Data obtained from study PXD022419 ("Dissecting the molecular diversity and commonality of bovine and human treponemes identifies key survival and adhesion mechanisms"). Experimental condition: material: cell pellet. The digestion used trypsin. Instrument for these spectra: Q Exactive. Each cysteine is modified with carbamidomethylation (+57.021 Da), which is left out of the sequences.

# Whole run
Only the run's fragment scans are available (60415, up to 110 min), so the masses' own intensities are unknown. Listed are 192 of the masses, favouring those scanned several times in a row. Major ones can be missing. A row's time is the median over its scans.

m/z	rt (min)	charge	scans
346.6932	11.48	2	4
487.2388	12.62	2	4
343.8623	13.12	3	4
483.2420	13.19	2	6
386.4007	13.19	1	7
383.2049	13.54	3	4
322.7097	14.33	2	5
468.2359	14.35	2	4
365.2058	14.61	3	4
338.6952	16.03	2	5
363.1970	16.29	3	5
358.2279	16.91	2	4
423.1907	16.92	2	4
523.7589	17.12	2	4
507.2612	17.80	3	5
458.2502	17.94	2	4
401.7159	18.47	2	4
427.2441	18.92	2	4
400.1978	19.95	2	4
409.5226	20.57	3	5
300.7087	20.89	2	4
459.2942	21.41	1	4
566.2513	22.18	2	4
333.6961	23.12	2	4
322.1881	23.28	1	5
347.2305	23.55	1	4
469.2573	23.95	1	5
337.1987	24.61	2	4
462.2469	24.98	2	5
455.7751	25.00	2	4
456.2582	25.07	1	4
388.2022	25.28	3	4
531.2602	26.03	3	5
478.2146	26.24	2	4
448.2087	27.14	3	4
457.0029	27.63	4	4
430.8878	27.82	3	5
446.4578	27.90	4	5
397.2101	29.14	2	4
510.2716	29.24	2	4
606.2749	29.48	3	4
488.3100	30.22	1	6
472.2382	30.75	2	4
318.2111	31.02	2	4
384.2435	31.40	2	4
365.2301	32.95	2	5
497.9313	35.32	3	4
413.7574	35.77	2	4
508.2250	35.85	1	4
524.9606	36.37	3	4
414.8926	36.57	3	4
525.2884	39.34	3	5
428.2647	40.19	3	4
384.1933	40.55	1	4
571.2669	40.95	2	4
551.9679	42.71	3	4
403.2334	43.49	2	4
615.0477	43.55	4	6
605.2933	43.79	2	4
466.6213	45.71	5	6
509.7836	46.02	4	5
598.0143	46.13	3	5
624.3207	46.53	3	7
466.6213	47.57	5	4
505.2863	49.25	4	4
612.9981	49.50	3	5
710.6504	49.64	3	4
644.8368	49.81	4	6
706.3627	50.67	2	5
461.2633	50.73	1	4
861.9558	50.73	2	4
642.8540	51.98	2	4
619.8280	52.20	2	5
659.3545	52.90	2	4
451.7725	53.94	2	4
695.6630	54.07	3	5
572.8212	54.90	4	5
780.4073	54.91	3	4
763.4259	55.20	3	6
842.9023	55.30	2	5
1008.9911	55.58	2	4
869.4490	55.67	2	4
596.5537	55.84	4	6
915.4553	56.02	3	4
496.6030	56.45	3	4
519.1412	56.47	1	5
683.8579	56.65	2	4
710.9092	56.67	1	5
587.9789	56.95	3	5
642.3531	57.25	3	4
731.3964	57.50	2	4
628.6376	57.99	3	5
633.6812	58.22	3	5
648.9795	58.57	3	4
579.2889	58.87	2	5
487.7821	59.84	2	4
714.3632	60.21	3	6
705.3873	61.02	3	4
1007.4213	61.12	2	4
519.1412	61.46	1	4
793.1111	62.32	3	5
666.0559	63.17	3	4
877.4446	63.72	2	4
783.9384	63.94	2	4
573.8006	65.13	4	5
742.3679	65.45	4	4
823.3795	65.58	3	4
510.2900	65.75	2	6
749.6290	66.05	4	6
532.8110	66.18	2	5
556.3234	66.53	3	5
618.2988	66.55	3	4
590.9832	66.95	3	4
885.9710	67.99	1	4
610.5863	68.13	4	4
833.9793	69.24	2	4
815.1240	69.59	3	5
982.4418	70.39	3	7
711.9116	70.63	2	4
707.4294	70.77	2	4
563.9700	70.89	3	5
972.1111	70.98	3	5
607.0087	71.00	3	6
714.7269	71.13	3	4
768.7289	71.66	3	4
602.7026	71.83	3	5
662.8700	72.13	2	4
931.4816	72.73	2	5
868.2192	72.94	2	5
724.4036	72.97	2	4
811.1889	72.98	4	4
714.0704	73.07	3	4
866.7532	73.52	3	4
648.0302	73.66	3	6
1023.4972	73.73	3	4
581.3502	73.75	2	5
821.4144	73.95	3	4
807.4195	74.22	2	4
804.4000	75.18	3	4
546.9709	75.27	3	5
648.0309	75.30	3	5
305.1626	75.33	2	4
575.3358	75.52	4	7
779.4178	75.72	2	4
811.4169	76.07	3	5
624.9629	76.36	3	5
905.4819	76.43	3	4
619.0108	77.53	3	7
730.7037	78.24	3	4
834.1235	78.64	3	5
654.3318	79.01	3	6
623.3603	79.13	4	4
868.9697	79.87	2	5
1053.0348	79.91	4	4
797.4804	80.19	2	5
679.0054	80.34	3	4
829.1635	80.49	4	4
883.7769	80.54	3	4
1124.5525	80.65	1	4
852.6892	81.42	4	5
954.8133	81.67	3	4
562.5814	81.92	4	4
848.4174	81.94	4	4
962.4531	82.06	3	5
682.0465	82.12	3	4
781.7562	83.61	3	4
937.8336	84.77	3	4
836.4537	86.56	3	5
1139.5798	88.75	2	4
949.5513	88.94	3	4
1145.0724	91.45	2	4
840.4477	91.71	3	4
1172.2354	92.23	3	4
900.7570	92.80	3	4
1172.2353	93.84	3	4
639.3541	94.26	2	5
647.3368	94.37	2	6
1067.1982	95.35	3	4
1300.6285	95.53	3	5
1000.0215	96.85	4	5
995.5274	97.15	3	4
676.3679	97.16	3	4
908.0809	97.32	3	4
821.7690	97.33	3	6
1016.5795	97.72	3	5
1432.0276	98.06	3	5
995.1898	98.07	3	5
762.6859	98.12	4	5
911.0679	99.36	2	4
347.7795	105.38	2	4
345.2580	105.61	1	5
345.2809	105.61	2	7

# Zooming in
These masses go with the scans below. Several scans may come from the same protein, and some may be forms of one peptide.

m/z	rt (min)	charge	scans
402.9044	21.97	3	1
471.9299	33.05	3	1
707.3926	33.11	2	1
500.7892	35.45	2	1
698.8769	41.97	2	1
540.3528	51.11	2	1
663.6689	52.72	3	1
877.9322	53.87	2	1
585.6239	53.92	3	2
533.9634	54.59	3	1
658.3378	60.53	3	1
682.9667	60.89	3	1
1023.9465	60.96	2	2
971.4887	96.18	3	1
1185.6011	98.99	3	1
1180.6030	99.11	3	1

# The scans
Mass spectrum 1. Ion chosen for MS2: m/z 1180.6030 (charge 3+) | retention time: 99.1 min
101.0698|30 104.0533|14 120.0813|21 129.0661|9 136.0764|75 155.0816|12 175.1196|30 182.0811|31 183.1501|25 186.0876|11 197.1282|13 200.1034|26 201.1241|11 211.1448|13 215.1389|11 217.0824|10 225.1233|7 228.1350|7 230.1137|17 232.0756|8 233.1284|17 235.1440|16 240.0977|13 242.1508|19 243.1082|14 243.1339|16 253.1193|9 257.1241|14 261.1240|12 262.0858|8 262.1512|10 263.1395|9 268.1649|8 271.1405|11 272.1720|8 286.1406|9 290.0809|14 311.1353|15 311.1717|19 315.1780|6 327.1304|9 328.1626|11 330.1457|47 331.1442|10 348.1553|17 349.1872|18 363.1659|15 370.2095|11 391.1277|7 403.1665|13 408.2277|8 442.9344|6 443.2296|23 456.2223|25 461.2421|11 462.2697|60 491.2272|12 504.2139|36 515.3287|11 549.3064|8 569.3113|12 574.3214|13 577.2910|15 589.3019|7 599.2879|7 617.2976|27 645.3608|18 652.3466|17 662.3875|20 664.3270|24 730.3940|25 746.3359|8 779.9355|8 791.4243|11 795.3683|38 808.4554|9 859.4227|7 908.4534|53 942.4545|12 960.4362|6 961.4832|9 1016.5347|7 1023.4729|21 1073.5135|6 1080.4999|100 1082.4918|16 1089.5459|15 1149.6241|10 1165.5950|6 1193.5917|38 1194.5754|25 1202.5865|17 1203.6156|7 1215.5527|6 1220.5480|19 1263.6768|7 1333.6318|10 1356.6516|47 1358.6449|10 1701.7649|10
Suggested sequence: NAGPILLEPIMNLTVYVDTQYLGDIMSDLSSR as its M+1 isotope [95%]; alternatively NAGPILLEPIMNLTVYVDTQ[Deamidated]YLGDIMSDLSSR [5%]
Either deamidation, or the instrument picked a heavier isotope.
Fragment assignments (top candidate):
y10: 1080.50
Y immonium: 136.08
y4: 462.27
y8: 908.45
y12: 1356.65
y7: 795.37
y11: 1193.59
y1: 175.12
Q immonium: 101.07
y6: 664.33
y9: 1023.47
b7-NH3: 662.39
y3: 349.19
y5: 577.29
M immonium: 104.05
b3: 243.11
internal PIMNL: 569.31
b2: 186.09
b8-NH3: 791.42
b11: 1149.62
y2: 262.15
b8: 808.46
internal LGD: 286.14
internal GPI: 268.16
b6-NH3: 549.31
b12: 1263.68
y19-NH3++: 1073.51

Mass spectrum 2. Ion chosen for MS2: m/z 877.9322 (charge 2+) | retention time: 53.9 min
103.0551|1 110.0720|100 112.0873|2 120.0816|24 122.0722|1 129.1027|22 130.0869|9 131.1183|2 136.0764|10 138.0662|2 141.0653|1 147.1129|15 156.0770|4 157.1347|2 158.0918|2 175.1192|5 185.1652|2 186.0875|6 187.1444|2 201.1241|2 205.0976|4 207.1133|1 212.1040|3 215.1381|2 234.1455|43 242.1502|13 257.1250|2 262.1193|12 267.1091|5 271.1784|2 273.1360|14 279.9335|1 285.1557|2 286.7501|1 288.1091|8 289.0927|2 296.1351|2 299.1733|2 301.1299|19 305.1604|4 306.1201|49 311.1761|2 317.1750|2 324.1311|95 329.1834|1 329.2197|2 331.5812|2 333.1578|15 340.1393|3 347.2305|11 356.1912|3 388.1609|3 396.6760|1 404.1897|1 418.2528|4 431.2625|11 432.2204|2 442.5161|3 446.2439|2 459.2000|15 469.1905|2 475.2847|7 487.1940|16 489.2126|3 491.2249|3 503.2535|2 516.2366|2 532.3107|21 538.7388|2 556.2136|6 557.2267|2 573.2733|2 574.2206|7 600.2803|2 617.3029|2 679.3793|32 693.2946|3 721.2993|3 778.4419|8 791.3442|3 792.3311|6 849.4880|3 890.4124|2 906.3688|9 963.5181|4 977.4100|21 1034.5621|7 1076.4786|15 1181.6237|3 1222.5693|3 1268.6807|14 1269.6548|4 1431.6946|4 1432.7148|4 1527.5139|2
Suggested sequence: GEHYSFANAVFGGAISK [99%]
Fragment assignments:
H immonium: 110.07
b3: 324.13
b3-H2O: 306.12
y2: 234.15
y7: 679.38
F immonium: 120.08
y1-H2O: 129.10
y6: 532.31
b9: 977.41
internal HY: 301.13
b4: 487.19
y1: 147.11
internal FAN: 333.16
b10: 1076.48
a4: 459.20
internal HY-CO: 273.14
y13: 1268.68
internal GAI: 242.15
internal FGG: 262.12
y3: 347.23
Y immonium: 136.08
b8: 906.37
y1-NH3: 130.09
y8: 778.44
y5: 475.28
y11: 1034.56
b5: 574.22
b7: 792.33
b5-H2O: 556.21
internal AN: 186.09
internal EH: 267.11
internal FG: 205.10
y10: 963.52
y12: 1181.62
y9: 849.49
b6: 721.30
a6: 693.29
internal HYS: 388.16
internal ANAV: 356.19
b9++: 489.21
internal ANA: 257.13
b10++: 538.74
internal NAV: 285.16
internal GGAI: 299.17
a3: 296.14
internal AN-CO: 158.09
b4-H2O: 469.19
internal IS: 201.12
y3-H2O: 329.22
internal GAIS: 329.18
internal FANA: 404.19

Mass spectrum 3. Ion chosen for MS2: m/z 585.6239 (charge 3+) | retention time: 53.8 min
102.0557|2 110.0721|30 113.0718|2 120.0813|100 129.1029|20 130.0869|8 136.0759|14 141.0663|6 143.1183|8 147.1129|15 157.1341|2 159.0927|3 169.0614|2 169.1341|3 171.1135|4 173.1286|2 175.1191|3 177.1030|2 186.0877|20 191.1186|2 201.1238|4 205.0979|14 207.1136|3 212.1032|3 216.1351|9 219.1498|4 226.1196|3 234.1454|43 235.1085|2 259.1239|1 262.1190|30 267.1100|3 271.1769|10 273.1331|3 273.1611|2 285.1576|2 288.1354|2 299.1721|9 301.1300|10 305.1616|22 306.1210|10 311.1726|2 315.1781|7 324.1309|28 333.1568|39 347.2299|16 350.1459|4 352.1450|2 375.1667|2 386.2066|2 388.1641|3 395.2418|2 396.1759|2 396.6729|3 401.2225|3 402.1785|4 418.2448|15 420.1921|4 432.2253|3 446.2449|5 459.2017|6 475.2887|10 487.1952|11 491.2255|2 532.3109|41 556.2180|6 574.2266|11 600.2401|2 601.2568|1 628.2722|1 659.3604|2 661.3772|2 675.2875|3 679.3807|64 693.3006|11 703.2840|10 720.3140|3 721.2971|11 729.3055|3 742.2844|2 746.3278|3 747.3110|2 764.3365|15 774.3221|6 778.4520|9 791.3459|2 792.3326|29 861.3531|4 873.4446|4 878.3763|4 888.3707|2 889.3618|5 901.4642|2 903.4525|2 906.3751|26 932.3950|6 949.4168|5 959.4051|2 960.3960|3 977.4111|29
Same neutral mass as scan 2, in a different charge state and at about the same time. The peaks in common include that scan's b9, y1, y2, y3, y5, y6, y7 and y8.
Suggested sequence: GEHYSFANAVFGGAISK [99%]
Fragment assignments:
F immonium: 120.08
y7: 679.38
y2: 234.15
y6: 532.31
internal FAN: 333.16
H immonium: 110.07
internal FGG: 262.12
b9: 977.41
b7: 792.33
b3: 324.13
b8: 906.38
internal AN: 186.09
y1-H2O: 129.10
y3: 347.23
a7: 764.34
y1: 147.11
internal FG: 205.10
Y immonium: 136.08
b4: 487.20
b5: 574.23
b6: 721.30
a6: 693.30
b3-H2O: 306.12
y5: 475.29
internal HY: 301.13
b6-H2O: 703.28
y2-H2O: 216.14
y8: 778.45
internal GGAI: 299.17
y1-NH3: 130.09
internal AV-CO: 143.12
b5-H2O: 556.22
a4: 459.20
b7-H2O: 774.32
a9: 949.42
y4-NH3++: 201.12
internal AV: 171.11
internal SFAN: 420.19
a8: 878.38
internal HY-CO: 273.13
internal NAVF: 432.23
internal EH: 267.11
b9-NH3: 960.40
internal SF-CO: 207.11
b7++: 396.67
internal HYS: 388.16
internal FG-CO: 177.10
b9-H2O: 959.41
b2-H2O: 169.06
internal NAV: 285.16
internal SF: 235.11
E immonium: 102.06
b6-H2O++: 352.15
b8-H2O: 888.37

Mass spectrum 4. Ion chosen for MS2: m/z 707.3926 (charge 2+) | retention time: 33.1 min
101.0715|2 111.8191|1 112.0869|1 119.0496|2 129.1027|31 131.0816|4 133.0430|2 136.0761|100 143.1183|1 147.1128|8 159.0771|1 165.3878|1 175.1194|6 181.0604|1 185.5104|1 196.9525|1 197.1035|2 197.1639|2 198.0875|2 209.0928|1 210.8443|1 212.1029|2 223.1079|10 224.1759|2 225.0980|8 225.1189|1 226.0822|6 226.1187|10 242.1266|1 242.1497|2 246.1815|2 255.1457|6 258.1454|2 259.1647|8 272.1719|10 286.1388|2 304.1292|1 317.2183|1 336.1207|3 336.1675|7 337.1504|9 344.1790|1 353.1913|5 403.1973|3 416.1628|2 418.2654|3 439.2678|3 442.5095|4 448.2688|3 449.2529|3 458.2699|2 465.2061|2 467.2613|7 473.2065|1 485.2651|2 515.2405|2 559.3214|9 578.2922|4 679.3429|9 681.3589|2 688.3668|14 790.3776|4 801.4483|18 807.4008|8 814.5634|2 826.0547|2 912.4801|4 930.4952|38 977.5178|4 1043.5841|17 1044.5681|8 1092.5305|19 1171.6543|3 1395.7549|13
Suggested sequence: QNKIEIETSVPR [99%]
Fragment assignments:
y8: 930.50
y7: 801.45
y9: 1043.58
y6: 688.37
y2: 272.17
y5: 559.32
b2-H2O: 225.10
b4-NH3: 467.26
y6-NH3++: 336.17
y1: 175.12
y2-NH3: 255.15
b2-NH3: 226.08
b3-H2O: 353.19
y8-H2O: 912.48
y10: 1171.65
a1: 101.07
y4: 458.27
internal IEIE: 485.27
R-NH3 immonium: 112.09

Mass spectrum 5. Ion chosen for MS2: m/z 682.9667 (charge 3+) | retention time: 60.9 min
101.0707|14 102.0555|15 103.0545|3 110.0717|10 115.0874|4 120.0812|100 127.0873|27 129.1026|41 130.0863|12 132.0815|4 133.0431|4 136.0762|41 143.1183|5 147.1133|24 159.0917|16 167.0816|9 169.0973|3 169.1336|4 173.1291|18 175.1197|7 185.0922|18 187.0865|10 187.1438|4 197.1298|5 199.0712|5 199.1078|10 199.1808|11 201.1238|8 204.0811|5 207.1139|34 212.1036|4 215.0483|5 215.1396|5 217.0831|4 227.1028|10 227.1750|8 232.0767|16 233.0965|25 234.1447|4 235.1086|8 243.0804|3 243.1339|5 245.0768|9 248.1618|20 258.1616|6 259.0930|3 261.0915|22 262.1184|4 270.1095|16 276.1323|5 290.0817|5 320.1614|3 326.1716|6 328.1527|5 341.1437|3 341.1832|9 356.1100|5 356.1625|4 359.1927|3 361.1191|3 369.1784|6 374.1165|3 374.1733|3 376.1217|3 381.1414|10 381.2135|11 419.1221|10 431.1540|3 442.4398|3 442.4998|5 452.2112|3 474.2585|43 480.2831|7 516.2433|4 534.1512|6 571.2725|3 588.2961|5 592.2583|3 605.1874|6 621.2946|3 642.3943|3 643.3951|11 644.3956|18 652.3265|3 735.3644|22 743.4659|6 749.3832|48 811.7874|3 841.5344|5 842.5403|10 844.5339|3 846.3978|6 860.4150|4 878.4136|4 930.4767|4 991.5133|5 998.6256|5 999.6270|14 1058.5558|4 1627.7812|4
Suggested sequence: ACEEDMTLSFQFNPETK [99%]
Fragment assignments:
F immonium: 120.08
y4: 474.26
y1-H2O: 129.10
y1: 147.11
y6: 735.36
y2: 248.16
b2: 232.08
E immonium: 102.06
Q immonium: 101.07
y1-NH3: 130.09
internal CEE: 419.12
b5: 605.19
y7-NH3: 846.40
internal CEED: 534.15
internal PET: 328.15
y5: 588.30
a2: 204.08
C(cam) immonium: 133.04
y3-H2O: 359.19
y5-NH3: 571.27
b3: 361.12
internal EDM: 376.12
Looks chimeric with: EMLLEPGDVFSK [z=2] - y2 234.14, b2 261.09, b3 374.17, y3 381.21, y4 480.28, y7 749.38, y9 991.51

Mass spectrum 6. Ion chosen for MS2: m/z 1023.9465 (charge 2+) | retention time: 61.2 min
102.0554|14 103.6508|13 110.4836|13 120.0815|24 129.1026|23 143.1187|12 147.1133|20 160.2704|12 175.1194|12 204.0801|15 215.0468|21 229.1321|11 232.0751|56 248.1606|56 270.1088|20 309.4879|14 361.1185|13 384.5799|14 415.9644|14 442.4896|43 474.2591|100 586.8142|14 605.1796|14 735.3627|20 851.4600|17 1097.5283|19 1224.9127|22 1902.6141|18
The same neutral mass as scan 5, in a different charge state and at about the same time. Shared peaks include that scan's b2, b3, y1, y2, y4 and y6.
Suggested sequence: ACEEDMTLSFQFNPETK [99%]
Fragment assignments:
y4: 474.26
b2: 232.08
y2: 248.16
F immonium: 120.08
y1-H2O: 129.10
y1: 147.11
y6: 735.36
y9: 1097.53
a2: 204.08
E immonium: 102.06
b3: 361.12

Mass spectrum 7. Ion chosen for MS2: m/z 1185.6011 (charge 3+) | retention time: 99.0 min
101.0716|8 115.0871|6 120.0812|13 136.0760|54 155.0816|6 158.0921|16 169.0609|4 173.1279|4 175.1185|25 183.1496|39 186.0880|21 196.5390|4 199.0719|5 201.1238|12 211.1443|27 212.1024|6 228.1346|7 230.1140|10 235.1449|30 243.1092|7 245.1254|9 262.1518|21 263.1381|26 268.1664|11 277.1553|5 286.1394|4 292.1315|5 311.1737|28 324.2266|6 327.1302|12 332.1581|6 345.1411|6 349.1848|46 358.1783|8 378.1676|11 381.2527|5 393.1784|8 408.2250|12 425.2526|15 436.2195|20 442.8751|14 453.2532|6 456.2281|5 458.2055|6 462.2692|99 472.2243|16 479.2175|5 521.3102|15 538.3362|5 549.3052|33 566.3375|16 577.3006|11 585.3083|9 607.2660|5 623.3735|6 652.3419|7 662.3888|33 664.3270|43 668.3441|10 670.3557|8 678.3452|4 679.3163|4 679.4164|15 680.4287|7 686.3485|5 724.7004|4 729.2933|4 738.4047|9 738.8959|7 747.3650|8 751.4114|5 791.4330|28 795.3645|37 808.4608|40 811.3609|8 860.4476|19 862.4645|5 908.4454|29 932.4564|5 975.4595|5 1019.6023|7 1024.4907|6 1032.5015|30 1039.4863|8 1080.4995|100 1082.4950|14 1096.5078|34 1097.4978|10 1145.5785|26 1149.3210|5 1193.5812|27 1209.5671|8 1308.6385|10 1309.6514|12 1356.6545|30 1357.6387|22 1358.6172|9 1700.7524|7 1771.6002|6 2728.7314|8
Suggested sequence: NAGPILLEPIM[Oxidation]NLTVYVDTQYLGDIMSDLSSR [99%]
Fragment assignments:
y10: 1080.50
y4: 462.27
Y immonium: 136.08
y3: 349.18
y6: 664.33
b8: 808.46
internal PI-CO: 183.15
y7: 795.36
b6-NH3: 549.31
b7-NH3: 662.39
internal VY-CO: 235.14
y12: 1356.65
y8: 908.45
b8-NH3: 791.43
y11: 1193.58
internal PI: 211.14
internal VY: 263.14
y1: 175.12
b2: 186.09
y2: 262.15
b5-NH3: 436.22
b6: 566.34
internal PIM[Oxidation]N: 472.22
a2: 158.09
a5: 425.25
b7: 679.42
internal TV: 201.12
internal DTQ-H2O: 327.13
internal GPI: 268.17
y5: 577.30
internal YVD: 378.17
internal TQ: 230.11
internal PIM[Oxidation]NL: 585.31
y2-NH3: 245.13
internal TQY: 393.18
Q immonium: 101.07
internal PIM[Oxidation]: 358.18
internal NL: 228.13
b3: 243.11
internal TQ-H2O: 212.10
internal PIL: 324.23
internal GP: 155.08
b5: 453.25
internal DTQ: 345.14
y3-NH3: 332.16
internal GPIL: 381.25
internal QY: 292.13
internal YL: 277.16
internal YVDT: 479.22
a6: 538.34
b2-NH3: 169.06
internal TV-CO: 173.13
internal LGD: 286.14

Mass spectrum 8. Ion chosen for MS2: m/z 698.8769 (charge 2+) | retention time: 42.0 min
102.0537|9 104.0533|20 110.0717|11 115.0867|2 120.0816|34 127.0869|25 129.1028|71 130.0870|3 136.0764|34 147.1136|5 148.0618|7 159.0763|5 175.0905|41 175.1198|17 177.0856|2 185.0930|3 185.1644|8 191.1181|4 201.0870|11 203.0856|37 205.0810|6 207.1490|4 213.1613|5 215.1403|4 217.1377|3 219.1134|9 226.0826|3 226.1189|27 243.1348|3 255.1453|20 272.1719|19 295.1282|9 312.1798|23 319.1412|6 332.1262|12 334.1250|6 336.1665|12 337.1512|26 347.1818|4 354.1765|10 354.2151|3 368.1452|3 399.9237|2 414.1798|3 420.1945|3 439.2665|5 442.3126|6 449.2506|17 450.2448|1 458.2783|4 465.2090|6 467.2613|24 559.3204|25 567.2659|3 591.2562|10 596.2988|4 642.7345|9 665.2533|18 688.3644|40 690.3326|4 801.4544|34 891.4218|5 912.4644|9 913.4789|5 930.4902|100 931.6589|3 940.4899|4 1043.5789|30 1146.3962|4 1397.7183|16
Against scan 4, this peptide measures about 17.03 Da lighter. The peaks in common include scan 4's y1, y2, y4, y5, y6, y7, y8 and y9.
Suggested sequence: [Gln->pyro-Glu]-QNKIEIETSVPR [99%]
Fragment assignments:
y8: 930.49
y6: 688.36
y7: 801.45
y9: 1043.58
b3-NH3: 337.15
y5: 559.32
b4: 467.26
y2-NH3: 255.15
y2: 272.17
b4-H2O: 449.25
y1: 175.12
b3-H2O: 336.17
b3: 354.18
E immonium: 102.05
a4: 439.27
y4: 458.28
internal IE-CO: 215.14
b5: 596.30
b2: 226.08
internal IE: 243.13
y3-NH3: 354.22

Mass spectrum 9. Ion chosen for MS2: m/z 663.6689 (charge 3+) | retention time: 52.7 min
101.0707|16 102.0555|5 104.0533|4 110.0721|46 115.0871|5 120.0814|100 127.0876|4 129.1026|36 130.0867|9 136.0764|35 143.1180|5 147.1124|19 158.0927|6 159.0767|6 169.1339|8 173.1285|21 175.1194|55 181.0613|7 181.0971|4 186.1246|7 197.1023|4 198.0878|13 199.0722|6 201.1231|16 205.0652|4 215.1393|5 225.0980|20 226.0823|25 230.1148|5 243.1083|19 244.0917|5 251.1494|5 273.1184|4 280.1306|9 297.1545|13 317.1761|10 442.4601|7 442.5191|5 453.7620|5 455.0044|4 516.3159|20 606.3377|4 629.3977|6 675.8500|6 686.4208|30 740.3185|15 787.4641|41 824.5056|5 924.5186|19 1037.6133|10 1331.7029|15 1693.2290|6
Suggested sequence: QNVFSGM[Oxidation]GDLHTGIILDR [90%]
Fragment assignments:
F immonium: 120.08
y1: 175.12
H immonium: 110.07
y7: 787.46
y6: 686.42
b2-NH3: 226.08
b2-H2O: 225.10
y4: 516.32
y8: 924.52
b2: 243.11
a1: 101.07
y9: 1037.61
internal TG: 159.08
y1-NH3: 158.09
y5: 629.40
y8-H2O++: 453.76
internal LH: 251.15
M immonium: 104.05
internal GM[Oxidation]: 205.07
y2-NH3: 273.12

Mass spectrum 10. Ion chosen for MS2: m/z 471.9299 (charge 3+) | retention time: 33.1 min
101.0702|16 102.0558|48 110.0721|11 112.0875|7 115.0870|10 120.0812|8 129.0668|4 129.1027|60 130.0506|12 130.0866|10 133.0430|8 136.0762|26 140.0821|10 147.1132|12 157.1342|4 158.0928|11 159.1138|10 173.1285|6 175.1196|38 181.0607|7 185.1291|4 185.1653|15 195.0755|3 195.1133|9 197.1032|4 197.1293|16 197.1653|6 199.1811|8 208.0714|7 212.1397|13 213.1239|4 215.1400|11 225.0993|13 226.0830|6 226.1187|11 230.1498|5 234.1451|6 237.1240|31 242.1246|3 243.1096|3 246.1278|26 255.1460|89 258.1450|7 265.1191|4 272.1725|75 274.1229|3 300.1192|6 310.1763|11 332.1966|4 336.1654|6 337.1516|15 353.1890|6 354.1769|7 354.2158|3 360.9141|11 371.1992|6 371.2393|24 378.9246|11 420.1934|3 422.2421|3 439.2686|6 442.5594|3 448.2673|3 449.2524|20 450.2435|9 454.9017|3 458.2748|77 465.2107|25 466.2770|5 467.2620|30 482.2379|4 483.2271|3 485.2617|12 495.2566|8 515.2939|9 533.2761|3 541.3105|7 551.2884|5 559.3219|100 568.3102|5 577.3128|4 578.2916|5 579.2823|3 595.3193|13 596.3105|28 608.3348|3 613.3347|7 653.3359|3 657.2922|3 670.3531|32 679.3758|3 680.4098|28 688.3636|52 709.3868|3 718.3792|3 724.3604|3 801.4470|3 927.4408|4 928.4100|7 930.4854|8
Same neutral mass as scan 4, in a different charge state and at about the same time. Recurring here: that scan's y1, y2, y4, y5, y6, y7 and y8.
Suggested sequence: QNKIEIETSVPR [99%]
Fragment assignments:
y5: 559.32
y2-NH3: 255.15
y4: 458.27
y2: 272.17
y6: 688.36
E immonium: 102.06
y1: 175.12
y6-H2O: 670.35
b4-NH3: 467.26
b5-NH3: 596.31
y3: 371.24
internal VP: 197.13
a1: 101.07
b2-H2O: 225.10
b5-H2O: 595.32
internal IEIE: 485.26
y1-NH3: 158.09
y8: 930.49
y5-H2O: 541.31
b3-NH3: 354.18
b5: 613.33
R-NH3 immonium: 112.09
b3-H2O: 353.19
b2-NH3: 226.08
b3: 371.20
b4-H2O: 466.28
b6-NH3: 709.39
b2: 243.11
y7: 801.45
y3-NH3: 354.22

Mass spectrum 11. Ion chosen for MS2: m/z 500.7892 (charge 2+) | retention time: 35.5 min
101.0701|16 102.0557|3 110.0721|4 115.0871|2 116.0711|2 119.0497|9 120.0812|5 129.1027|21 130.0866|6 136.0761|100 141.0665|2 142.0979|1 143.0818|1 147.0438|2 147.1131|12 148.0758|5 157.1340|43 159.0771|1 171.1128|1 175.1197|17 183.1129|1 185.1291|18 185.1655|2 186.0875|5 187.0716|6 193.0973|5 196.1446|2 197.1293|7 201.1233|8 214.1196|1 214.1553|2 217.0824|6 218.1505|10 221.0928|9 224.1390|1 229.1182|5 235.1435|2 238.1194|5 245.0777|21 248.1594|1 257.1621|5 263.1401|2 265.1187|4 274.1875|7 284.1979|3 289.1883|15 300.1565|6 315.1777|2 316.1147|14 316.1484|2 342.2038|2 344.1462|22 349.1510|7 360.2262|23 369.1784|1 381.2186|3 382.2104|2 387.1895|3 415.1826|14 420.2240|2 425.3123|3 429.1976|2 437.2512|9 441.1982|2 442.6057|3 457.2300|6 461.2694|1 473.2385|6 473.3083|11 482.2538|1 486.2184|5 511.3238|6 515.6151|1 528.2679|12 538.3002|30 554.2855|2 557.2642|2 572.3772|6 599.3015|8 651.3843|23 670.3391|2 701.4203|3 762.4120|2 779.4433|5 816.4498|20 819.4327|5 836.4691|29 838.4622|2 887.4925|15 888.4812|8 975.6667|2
Suggested sequence: IADEVIAAAK [99%]
Fragment assignments:
a2: 157.13
y4: 360.23
internal DEV: 344.15
y1-H2O: 129.10
y8: 816.45
b2: 185.13
y9: 887.49
y3: 289.19
internal ADE: 316.11
internal ADEV: 415.18
y1: 147.11
b5: 528.27
y5: 473.31
y2: 218.15
y2-NH3: 201.12
b3: 300.16
internal DEVI: 457.23
y1-NH3: 130.09
y6: 572.38
internal VIA: 284.20
y7: 701.42
E immonium: 102.06
b4: 429.20
internal EVI: 342.20
internal AAA: 214.12
Looks chimeric with: YGQLTYVR [z=2] - y1 175.12, b2 221.09, y2 274.19, b3 349.15, y3 437.25, y4 538.30, y5 651.38, y6 779.44, y7 836.47

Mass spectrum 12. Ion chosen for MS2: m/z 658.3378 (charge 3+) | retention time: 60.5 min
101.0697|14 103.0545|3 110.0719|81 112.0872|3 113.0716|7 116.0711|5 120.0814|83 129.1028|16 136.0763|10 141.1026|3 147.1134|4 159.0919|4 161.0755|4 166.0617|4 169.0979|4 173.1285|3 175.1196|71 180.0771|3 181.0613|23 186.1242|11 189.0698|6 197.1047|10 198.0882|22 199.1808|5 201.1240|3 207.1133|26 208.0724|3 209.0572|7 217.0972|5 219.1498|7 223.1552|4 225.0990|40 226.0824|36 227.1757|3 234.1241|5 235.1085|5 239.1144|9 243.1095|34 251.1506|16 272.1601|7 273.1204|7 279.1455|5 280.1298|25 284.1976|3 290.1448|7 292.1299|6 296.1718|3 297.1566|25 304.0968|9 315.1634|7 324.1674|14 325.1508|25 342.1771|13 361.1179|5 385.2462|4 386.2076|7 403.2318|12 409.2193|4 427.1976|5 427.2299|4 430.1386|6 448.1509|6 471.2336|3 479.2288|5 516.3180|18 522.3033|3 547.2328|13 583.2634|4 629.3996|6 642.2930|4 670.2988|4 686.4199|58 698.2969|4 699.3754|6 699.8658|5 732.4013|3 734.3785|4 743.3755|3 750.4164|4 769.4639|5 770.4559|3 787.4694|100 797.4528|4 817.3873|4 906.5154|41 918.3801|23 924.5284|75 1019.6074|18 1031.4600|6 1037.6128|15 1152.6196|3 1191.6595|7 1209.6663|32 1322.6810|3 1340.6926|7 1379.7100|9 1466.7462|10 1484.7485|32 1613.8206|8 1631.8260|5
Against scan 9, this peptide measures about 15.99 Da lighter. The peaks in common include that scan's b2, y1, y4, y5, y6, y7, y8 and y9.
Suggested sequence: QNVFSGMGDLHTGIILDR [99%]
Fragment assignments:
y7: 787.47
F immonium: 120.08
H immonium: 110.07
y8: 924.53
y1: 175.12
y6: 686.42
y8-H2O: 906.52
b2-H2O: 225.10
b2-NH3: 226.08
b2: 243.11
y11: 1209.67
y14: 1484.75
internal FS-CO: 207.11
b3-NH3: 325.15
b9-H2O: 918.38
y4: 516.32
y9-H2O: 1019.61
internal LH: 251.15
y9: 1037.61
a1: 101.07
b3-H2O: 324.17
b3: 342.18
y3: 403.23
y14-H2O: 1466.75
internal MGD: 304.10
internal HT: 239.11
y13-H2O: 1379.71
y15-H2O: 1613.82
internal TGI: 272.16
y2: 290.14
y11-H2O: 1191.66
y2-NH3: 273.12
y12: 1340.69
y3-NH3: 386.21
y5: 629.40
y13++: 699.38
internal FSG: 292.13
b10-H2O: 1031.46
internal GM: 189.07
y15: 1631.83
y7-H2O: 769.46
internal FS: 235.11
internal II-CO: 199.18
internal FS-H2O: 217.10
internal GMGD: 361.12
internal TGII: 385.25
internal GM-CO: 161.08
y14-NH3++: 734.38
internal LH-CO: 223.16
internal LHTG: 409.22
internal II: 227.18
internal GII: 284.20
b4-H2O: 471.23
y12-H2O: 1322.68
R-NH3 immonium: 112.09

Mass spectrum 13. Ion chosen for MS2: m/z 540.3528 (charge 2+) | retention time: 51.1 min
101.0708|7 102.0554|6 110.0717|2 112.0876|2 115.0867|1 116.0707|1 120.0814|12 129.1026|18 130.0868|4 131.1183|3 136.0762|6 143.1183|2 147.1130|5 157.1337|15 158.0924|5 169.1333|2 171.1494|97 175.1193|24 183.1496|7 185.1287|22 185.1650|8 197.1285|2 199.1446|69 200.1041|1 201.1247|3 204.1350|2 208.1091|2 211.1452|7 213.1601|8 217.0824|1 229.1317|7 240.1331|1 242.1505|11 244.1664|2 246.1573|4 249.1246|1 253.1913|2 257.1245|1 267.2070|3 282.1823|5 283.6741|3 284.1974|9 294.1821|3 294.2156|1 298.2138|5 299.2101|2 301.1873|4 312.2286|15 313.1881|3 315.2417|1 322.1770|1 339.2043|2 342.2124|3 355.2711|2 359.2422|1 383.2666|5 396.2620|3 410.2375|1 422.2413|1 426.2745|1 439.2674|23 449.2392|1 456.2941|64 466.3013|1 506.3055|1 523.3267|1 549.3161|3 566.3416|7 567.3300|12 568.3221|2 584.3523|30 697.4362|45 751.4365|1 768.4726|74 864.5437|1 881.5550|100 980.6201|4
Suggested sequence: VVLAIQPLAR [99%]
Fragment assignments:
y8: 881.56
a2: 171.15
y7: 768.47
b2: 199.14
y4: 456.29
y6: 697.44
y5: 584.35
y1: 175.12
y4-NH3: 439.27
internal LA: 185.13
b3: 312.23
internal LA-CO: 157.13
y5-NH3: 567.33
internal IQ: 242.15
internal VLA: 284.20
internal VL: 213.16
internal VL-CO: 185.17
internal PL: 211.15
Q immonium: 101.07
internal PL-CO: 183.15
y2-NH3: 229.13
internal PLA: 282.18
b4: 383.27
y1-NH3: 158.09
internal LAI: 298.21
y2: 246.16
y9: 980.62
internal AIQ: 313.19
y3-NH3: 342.21
internal IQP: 339.20
a4: 355.27
R-NH3 immonium: 112.09
b3-H2O: 294.22
y3: 359.24
internal LAIQ: 426.27
internal AIQP: 410.24

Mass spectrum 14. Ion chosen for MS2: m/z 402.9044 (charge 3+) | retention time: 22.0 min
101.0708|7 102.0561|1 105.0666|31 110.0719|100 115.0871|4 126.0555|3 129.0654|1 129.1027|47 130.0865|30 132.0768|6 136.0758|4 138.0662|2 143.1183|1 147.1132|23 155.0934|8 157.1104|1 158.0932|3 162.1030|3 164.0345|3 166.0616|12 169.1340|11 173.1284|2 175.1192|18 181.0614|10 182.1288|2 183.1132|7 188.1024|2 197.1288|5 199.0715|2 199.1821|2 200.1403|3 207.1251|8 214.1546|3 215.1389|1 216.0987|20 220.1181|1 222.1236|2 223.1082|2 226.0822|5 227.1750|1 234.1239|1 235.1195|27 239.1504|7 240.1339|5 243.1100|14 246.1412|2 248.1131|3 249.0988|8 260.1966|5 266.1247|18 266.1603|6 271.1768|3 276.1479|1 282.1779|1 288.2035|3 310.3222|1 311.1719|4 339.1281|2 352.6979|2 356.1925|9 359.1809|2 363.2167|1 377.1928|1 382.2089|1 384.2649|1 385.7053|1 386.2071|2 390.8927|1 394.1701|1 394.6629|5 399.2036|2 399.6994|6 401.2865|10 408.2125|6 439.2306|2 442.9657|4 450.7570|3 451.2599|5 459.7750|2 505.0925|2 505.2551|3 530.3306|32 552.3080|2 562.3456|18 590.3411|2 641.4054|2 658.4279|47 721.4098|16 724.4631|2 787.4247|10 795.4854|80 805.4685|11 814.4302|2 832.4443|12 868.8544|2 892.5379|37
Suggested sequence: SQVPHKELLR [99%]
Fragment assignments:
H immonium: 110.07
y6: 795.49
y5: 658.43
y7: 892.54
y4: 530.33
internal PH: 235.12
b2: 216.10
y1: 175.12
internal VP-CO: 169.13
y3: 401.29
internal PH-CO: 207.13
Q immonium: 101.07
internal HK: 266.16
internal VP: 197.13
y2-NH3: 271.18
y2: 288.20
y1-NH3: 158.09
b2-NH3: 199.07
internal LL-CO: 199.18
a2: 188.10
y5-NH3: 641.41
E immonium: 102.06
internal LL: 227.18
y3-NH3: 384.26
internal PHK: 363.22
y1-H2O: 157.11

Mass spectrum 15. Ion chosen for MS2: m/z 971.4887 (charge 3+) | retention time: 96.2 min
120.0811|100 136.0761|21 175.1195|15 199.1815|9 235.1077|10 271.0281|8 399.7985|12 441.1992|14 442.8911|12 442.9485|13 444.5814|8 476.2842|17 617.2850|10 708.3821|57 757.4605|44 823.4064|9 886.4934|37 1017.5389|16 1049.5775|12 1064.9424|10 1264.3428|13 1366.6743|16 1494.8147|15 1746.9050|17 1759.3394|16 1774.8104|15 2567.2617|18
Suggested sequence: TPDDIAILGYGDFAVAEFMEPALSTIR [60%]
Fragment assignments:
F immonium: 120.08
y7: 757.46
y8: 886.49
Y immonium: 136.08
y4: 476.28
y9: 1017.54
y1: 175.12
internal PDDI: 441.20

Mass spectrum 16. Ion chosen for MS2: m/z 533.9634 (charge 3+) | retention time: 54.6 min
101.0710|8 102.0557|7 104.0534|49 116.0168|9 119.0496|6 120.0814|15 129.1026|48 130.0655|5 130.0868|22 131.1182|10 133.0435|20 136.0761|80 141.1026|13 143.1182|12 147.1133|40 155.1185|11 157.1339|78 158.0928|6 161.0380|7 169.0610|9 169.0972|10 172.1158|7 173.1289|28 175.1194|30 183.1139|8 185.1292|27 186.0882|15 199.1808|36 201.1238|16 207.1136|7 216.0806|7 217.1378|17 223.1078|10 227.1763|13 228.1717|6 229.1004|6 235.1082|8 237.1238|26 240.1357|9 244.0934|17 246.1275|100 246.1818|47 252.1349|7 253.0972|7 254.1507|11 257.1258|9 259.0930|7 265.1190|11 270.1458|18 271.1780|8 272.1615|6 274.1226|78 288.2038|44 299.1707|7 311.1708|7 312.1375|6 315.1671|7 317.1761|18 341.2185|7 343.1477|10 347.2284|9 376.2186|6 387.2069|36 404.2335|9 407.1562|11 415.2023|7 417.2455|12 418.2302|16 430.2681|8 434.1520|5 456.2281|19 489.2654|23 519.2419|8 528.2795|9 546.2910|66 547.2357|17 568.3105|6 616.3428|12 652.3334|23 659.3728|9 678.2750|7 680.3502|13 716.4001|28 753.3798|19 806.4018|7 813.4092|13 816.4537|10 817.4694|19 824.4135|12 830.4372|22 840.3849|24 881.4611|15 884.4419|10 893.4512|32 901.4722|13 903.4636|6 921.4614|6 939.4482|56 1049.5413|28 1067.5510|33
Suggested sequence: ILGQSSLANGIEEIR [99%]
Fragment assignments:
y4: 546.29
y2: 288.20
a2: 199.18
y1: 175.12
y6: 716.40
y7: 830.44
b2: 227.18
y7-NH3: 813.41
y8: 901.47
y3: 417.25
y8-NH3: 884.44
precursor-NH3+++: 528.28
y5: 659.37
y2-NH3: 271.18
Q immonium: 101.07
E immonium: 102.06
b6-H2O: 568.31
y1-NH3: 158.09
Looks chimeric with: CILCMPATYAGDVK [z=3] - y1 147.11, y2 246.18, b2 274.12, b3 387.21, y4 418.23, y5 489.27, b4 547.24, y6 652.33, b5 678.28, y7 753.38, y8 824.41

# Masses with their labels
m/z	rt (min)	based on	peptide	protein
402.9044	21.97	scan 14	SQVPHKELLR	fusA
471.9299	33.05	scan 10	QNKIEIETSVPR	fusA
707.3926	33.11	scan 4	QNKIEIETSVPR	fusA
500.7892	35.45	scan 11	IADEVIAAAK	fusA
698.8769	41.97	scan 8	[Gln->pyro-Glu]-QNKIEIETSVPR	fusA
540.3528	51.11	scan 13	VVLAIQPLAR	fusA
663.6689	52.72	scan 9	QNVFSGM[Oxidation]GDLHTGIILDR	fusA
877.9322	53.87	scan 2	GEHYSFANAVFGGAISK	fusA
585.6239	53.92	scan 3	GEHYSFANAVFGGAISK	fusA
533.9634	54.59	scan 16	ILGQSSLANGIEEIR	fusA
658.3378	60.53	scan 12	QNVFSGMGDLHTGIILDR	fusA
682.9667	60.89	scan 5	ACEEDMTLSFQFNPETK	fusA
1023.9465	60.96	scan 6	ACEEDMTLSFQFNPETK	fusA
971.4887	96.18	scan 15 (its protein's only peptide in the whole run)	TPDDIAILGYGDFAVAEFMEPALSTIR (uncertain)	LacI family transcriptional regulator (A0A0B7GY34), if the peptide is right (rests on one peptide)
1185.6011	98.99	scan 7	NAGPILLEPIM[Oxidation]NLTVYVDTQYLGDIMSDLSSR	fusA
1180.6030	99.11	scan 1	NAGPILLEPIMNLTVYVDTQYLGDIMSDLSSR as its M+1 isotope	fusA

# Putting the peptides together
- Scans 1, 2, 3, 4, 5, 6, 7, 8, 9, 10, 11, 12, 13, 14 and 16: 9 peptides of Elongation factor G (fusA, A0A0B7GUM4, Treponema phagedenis). These scans cover residues 422-456, 460-471, 501-527, 587-618, 622-646 and 675-684 of its 693 residues.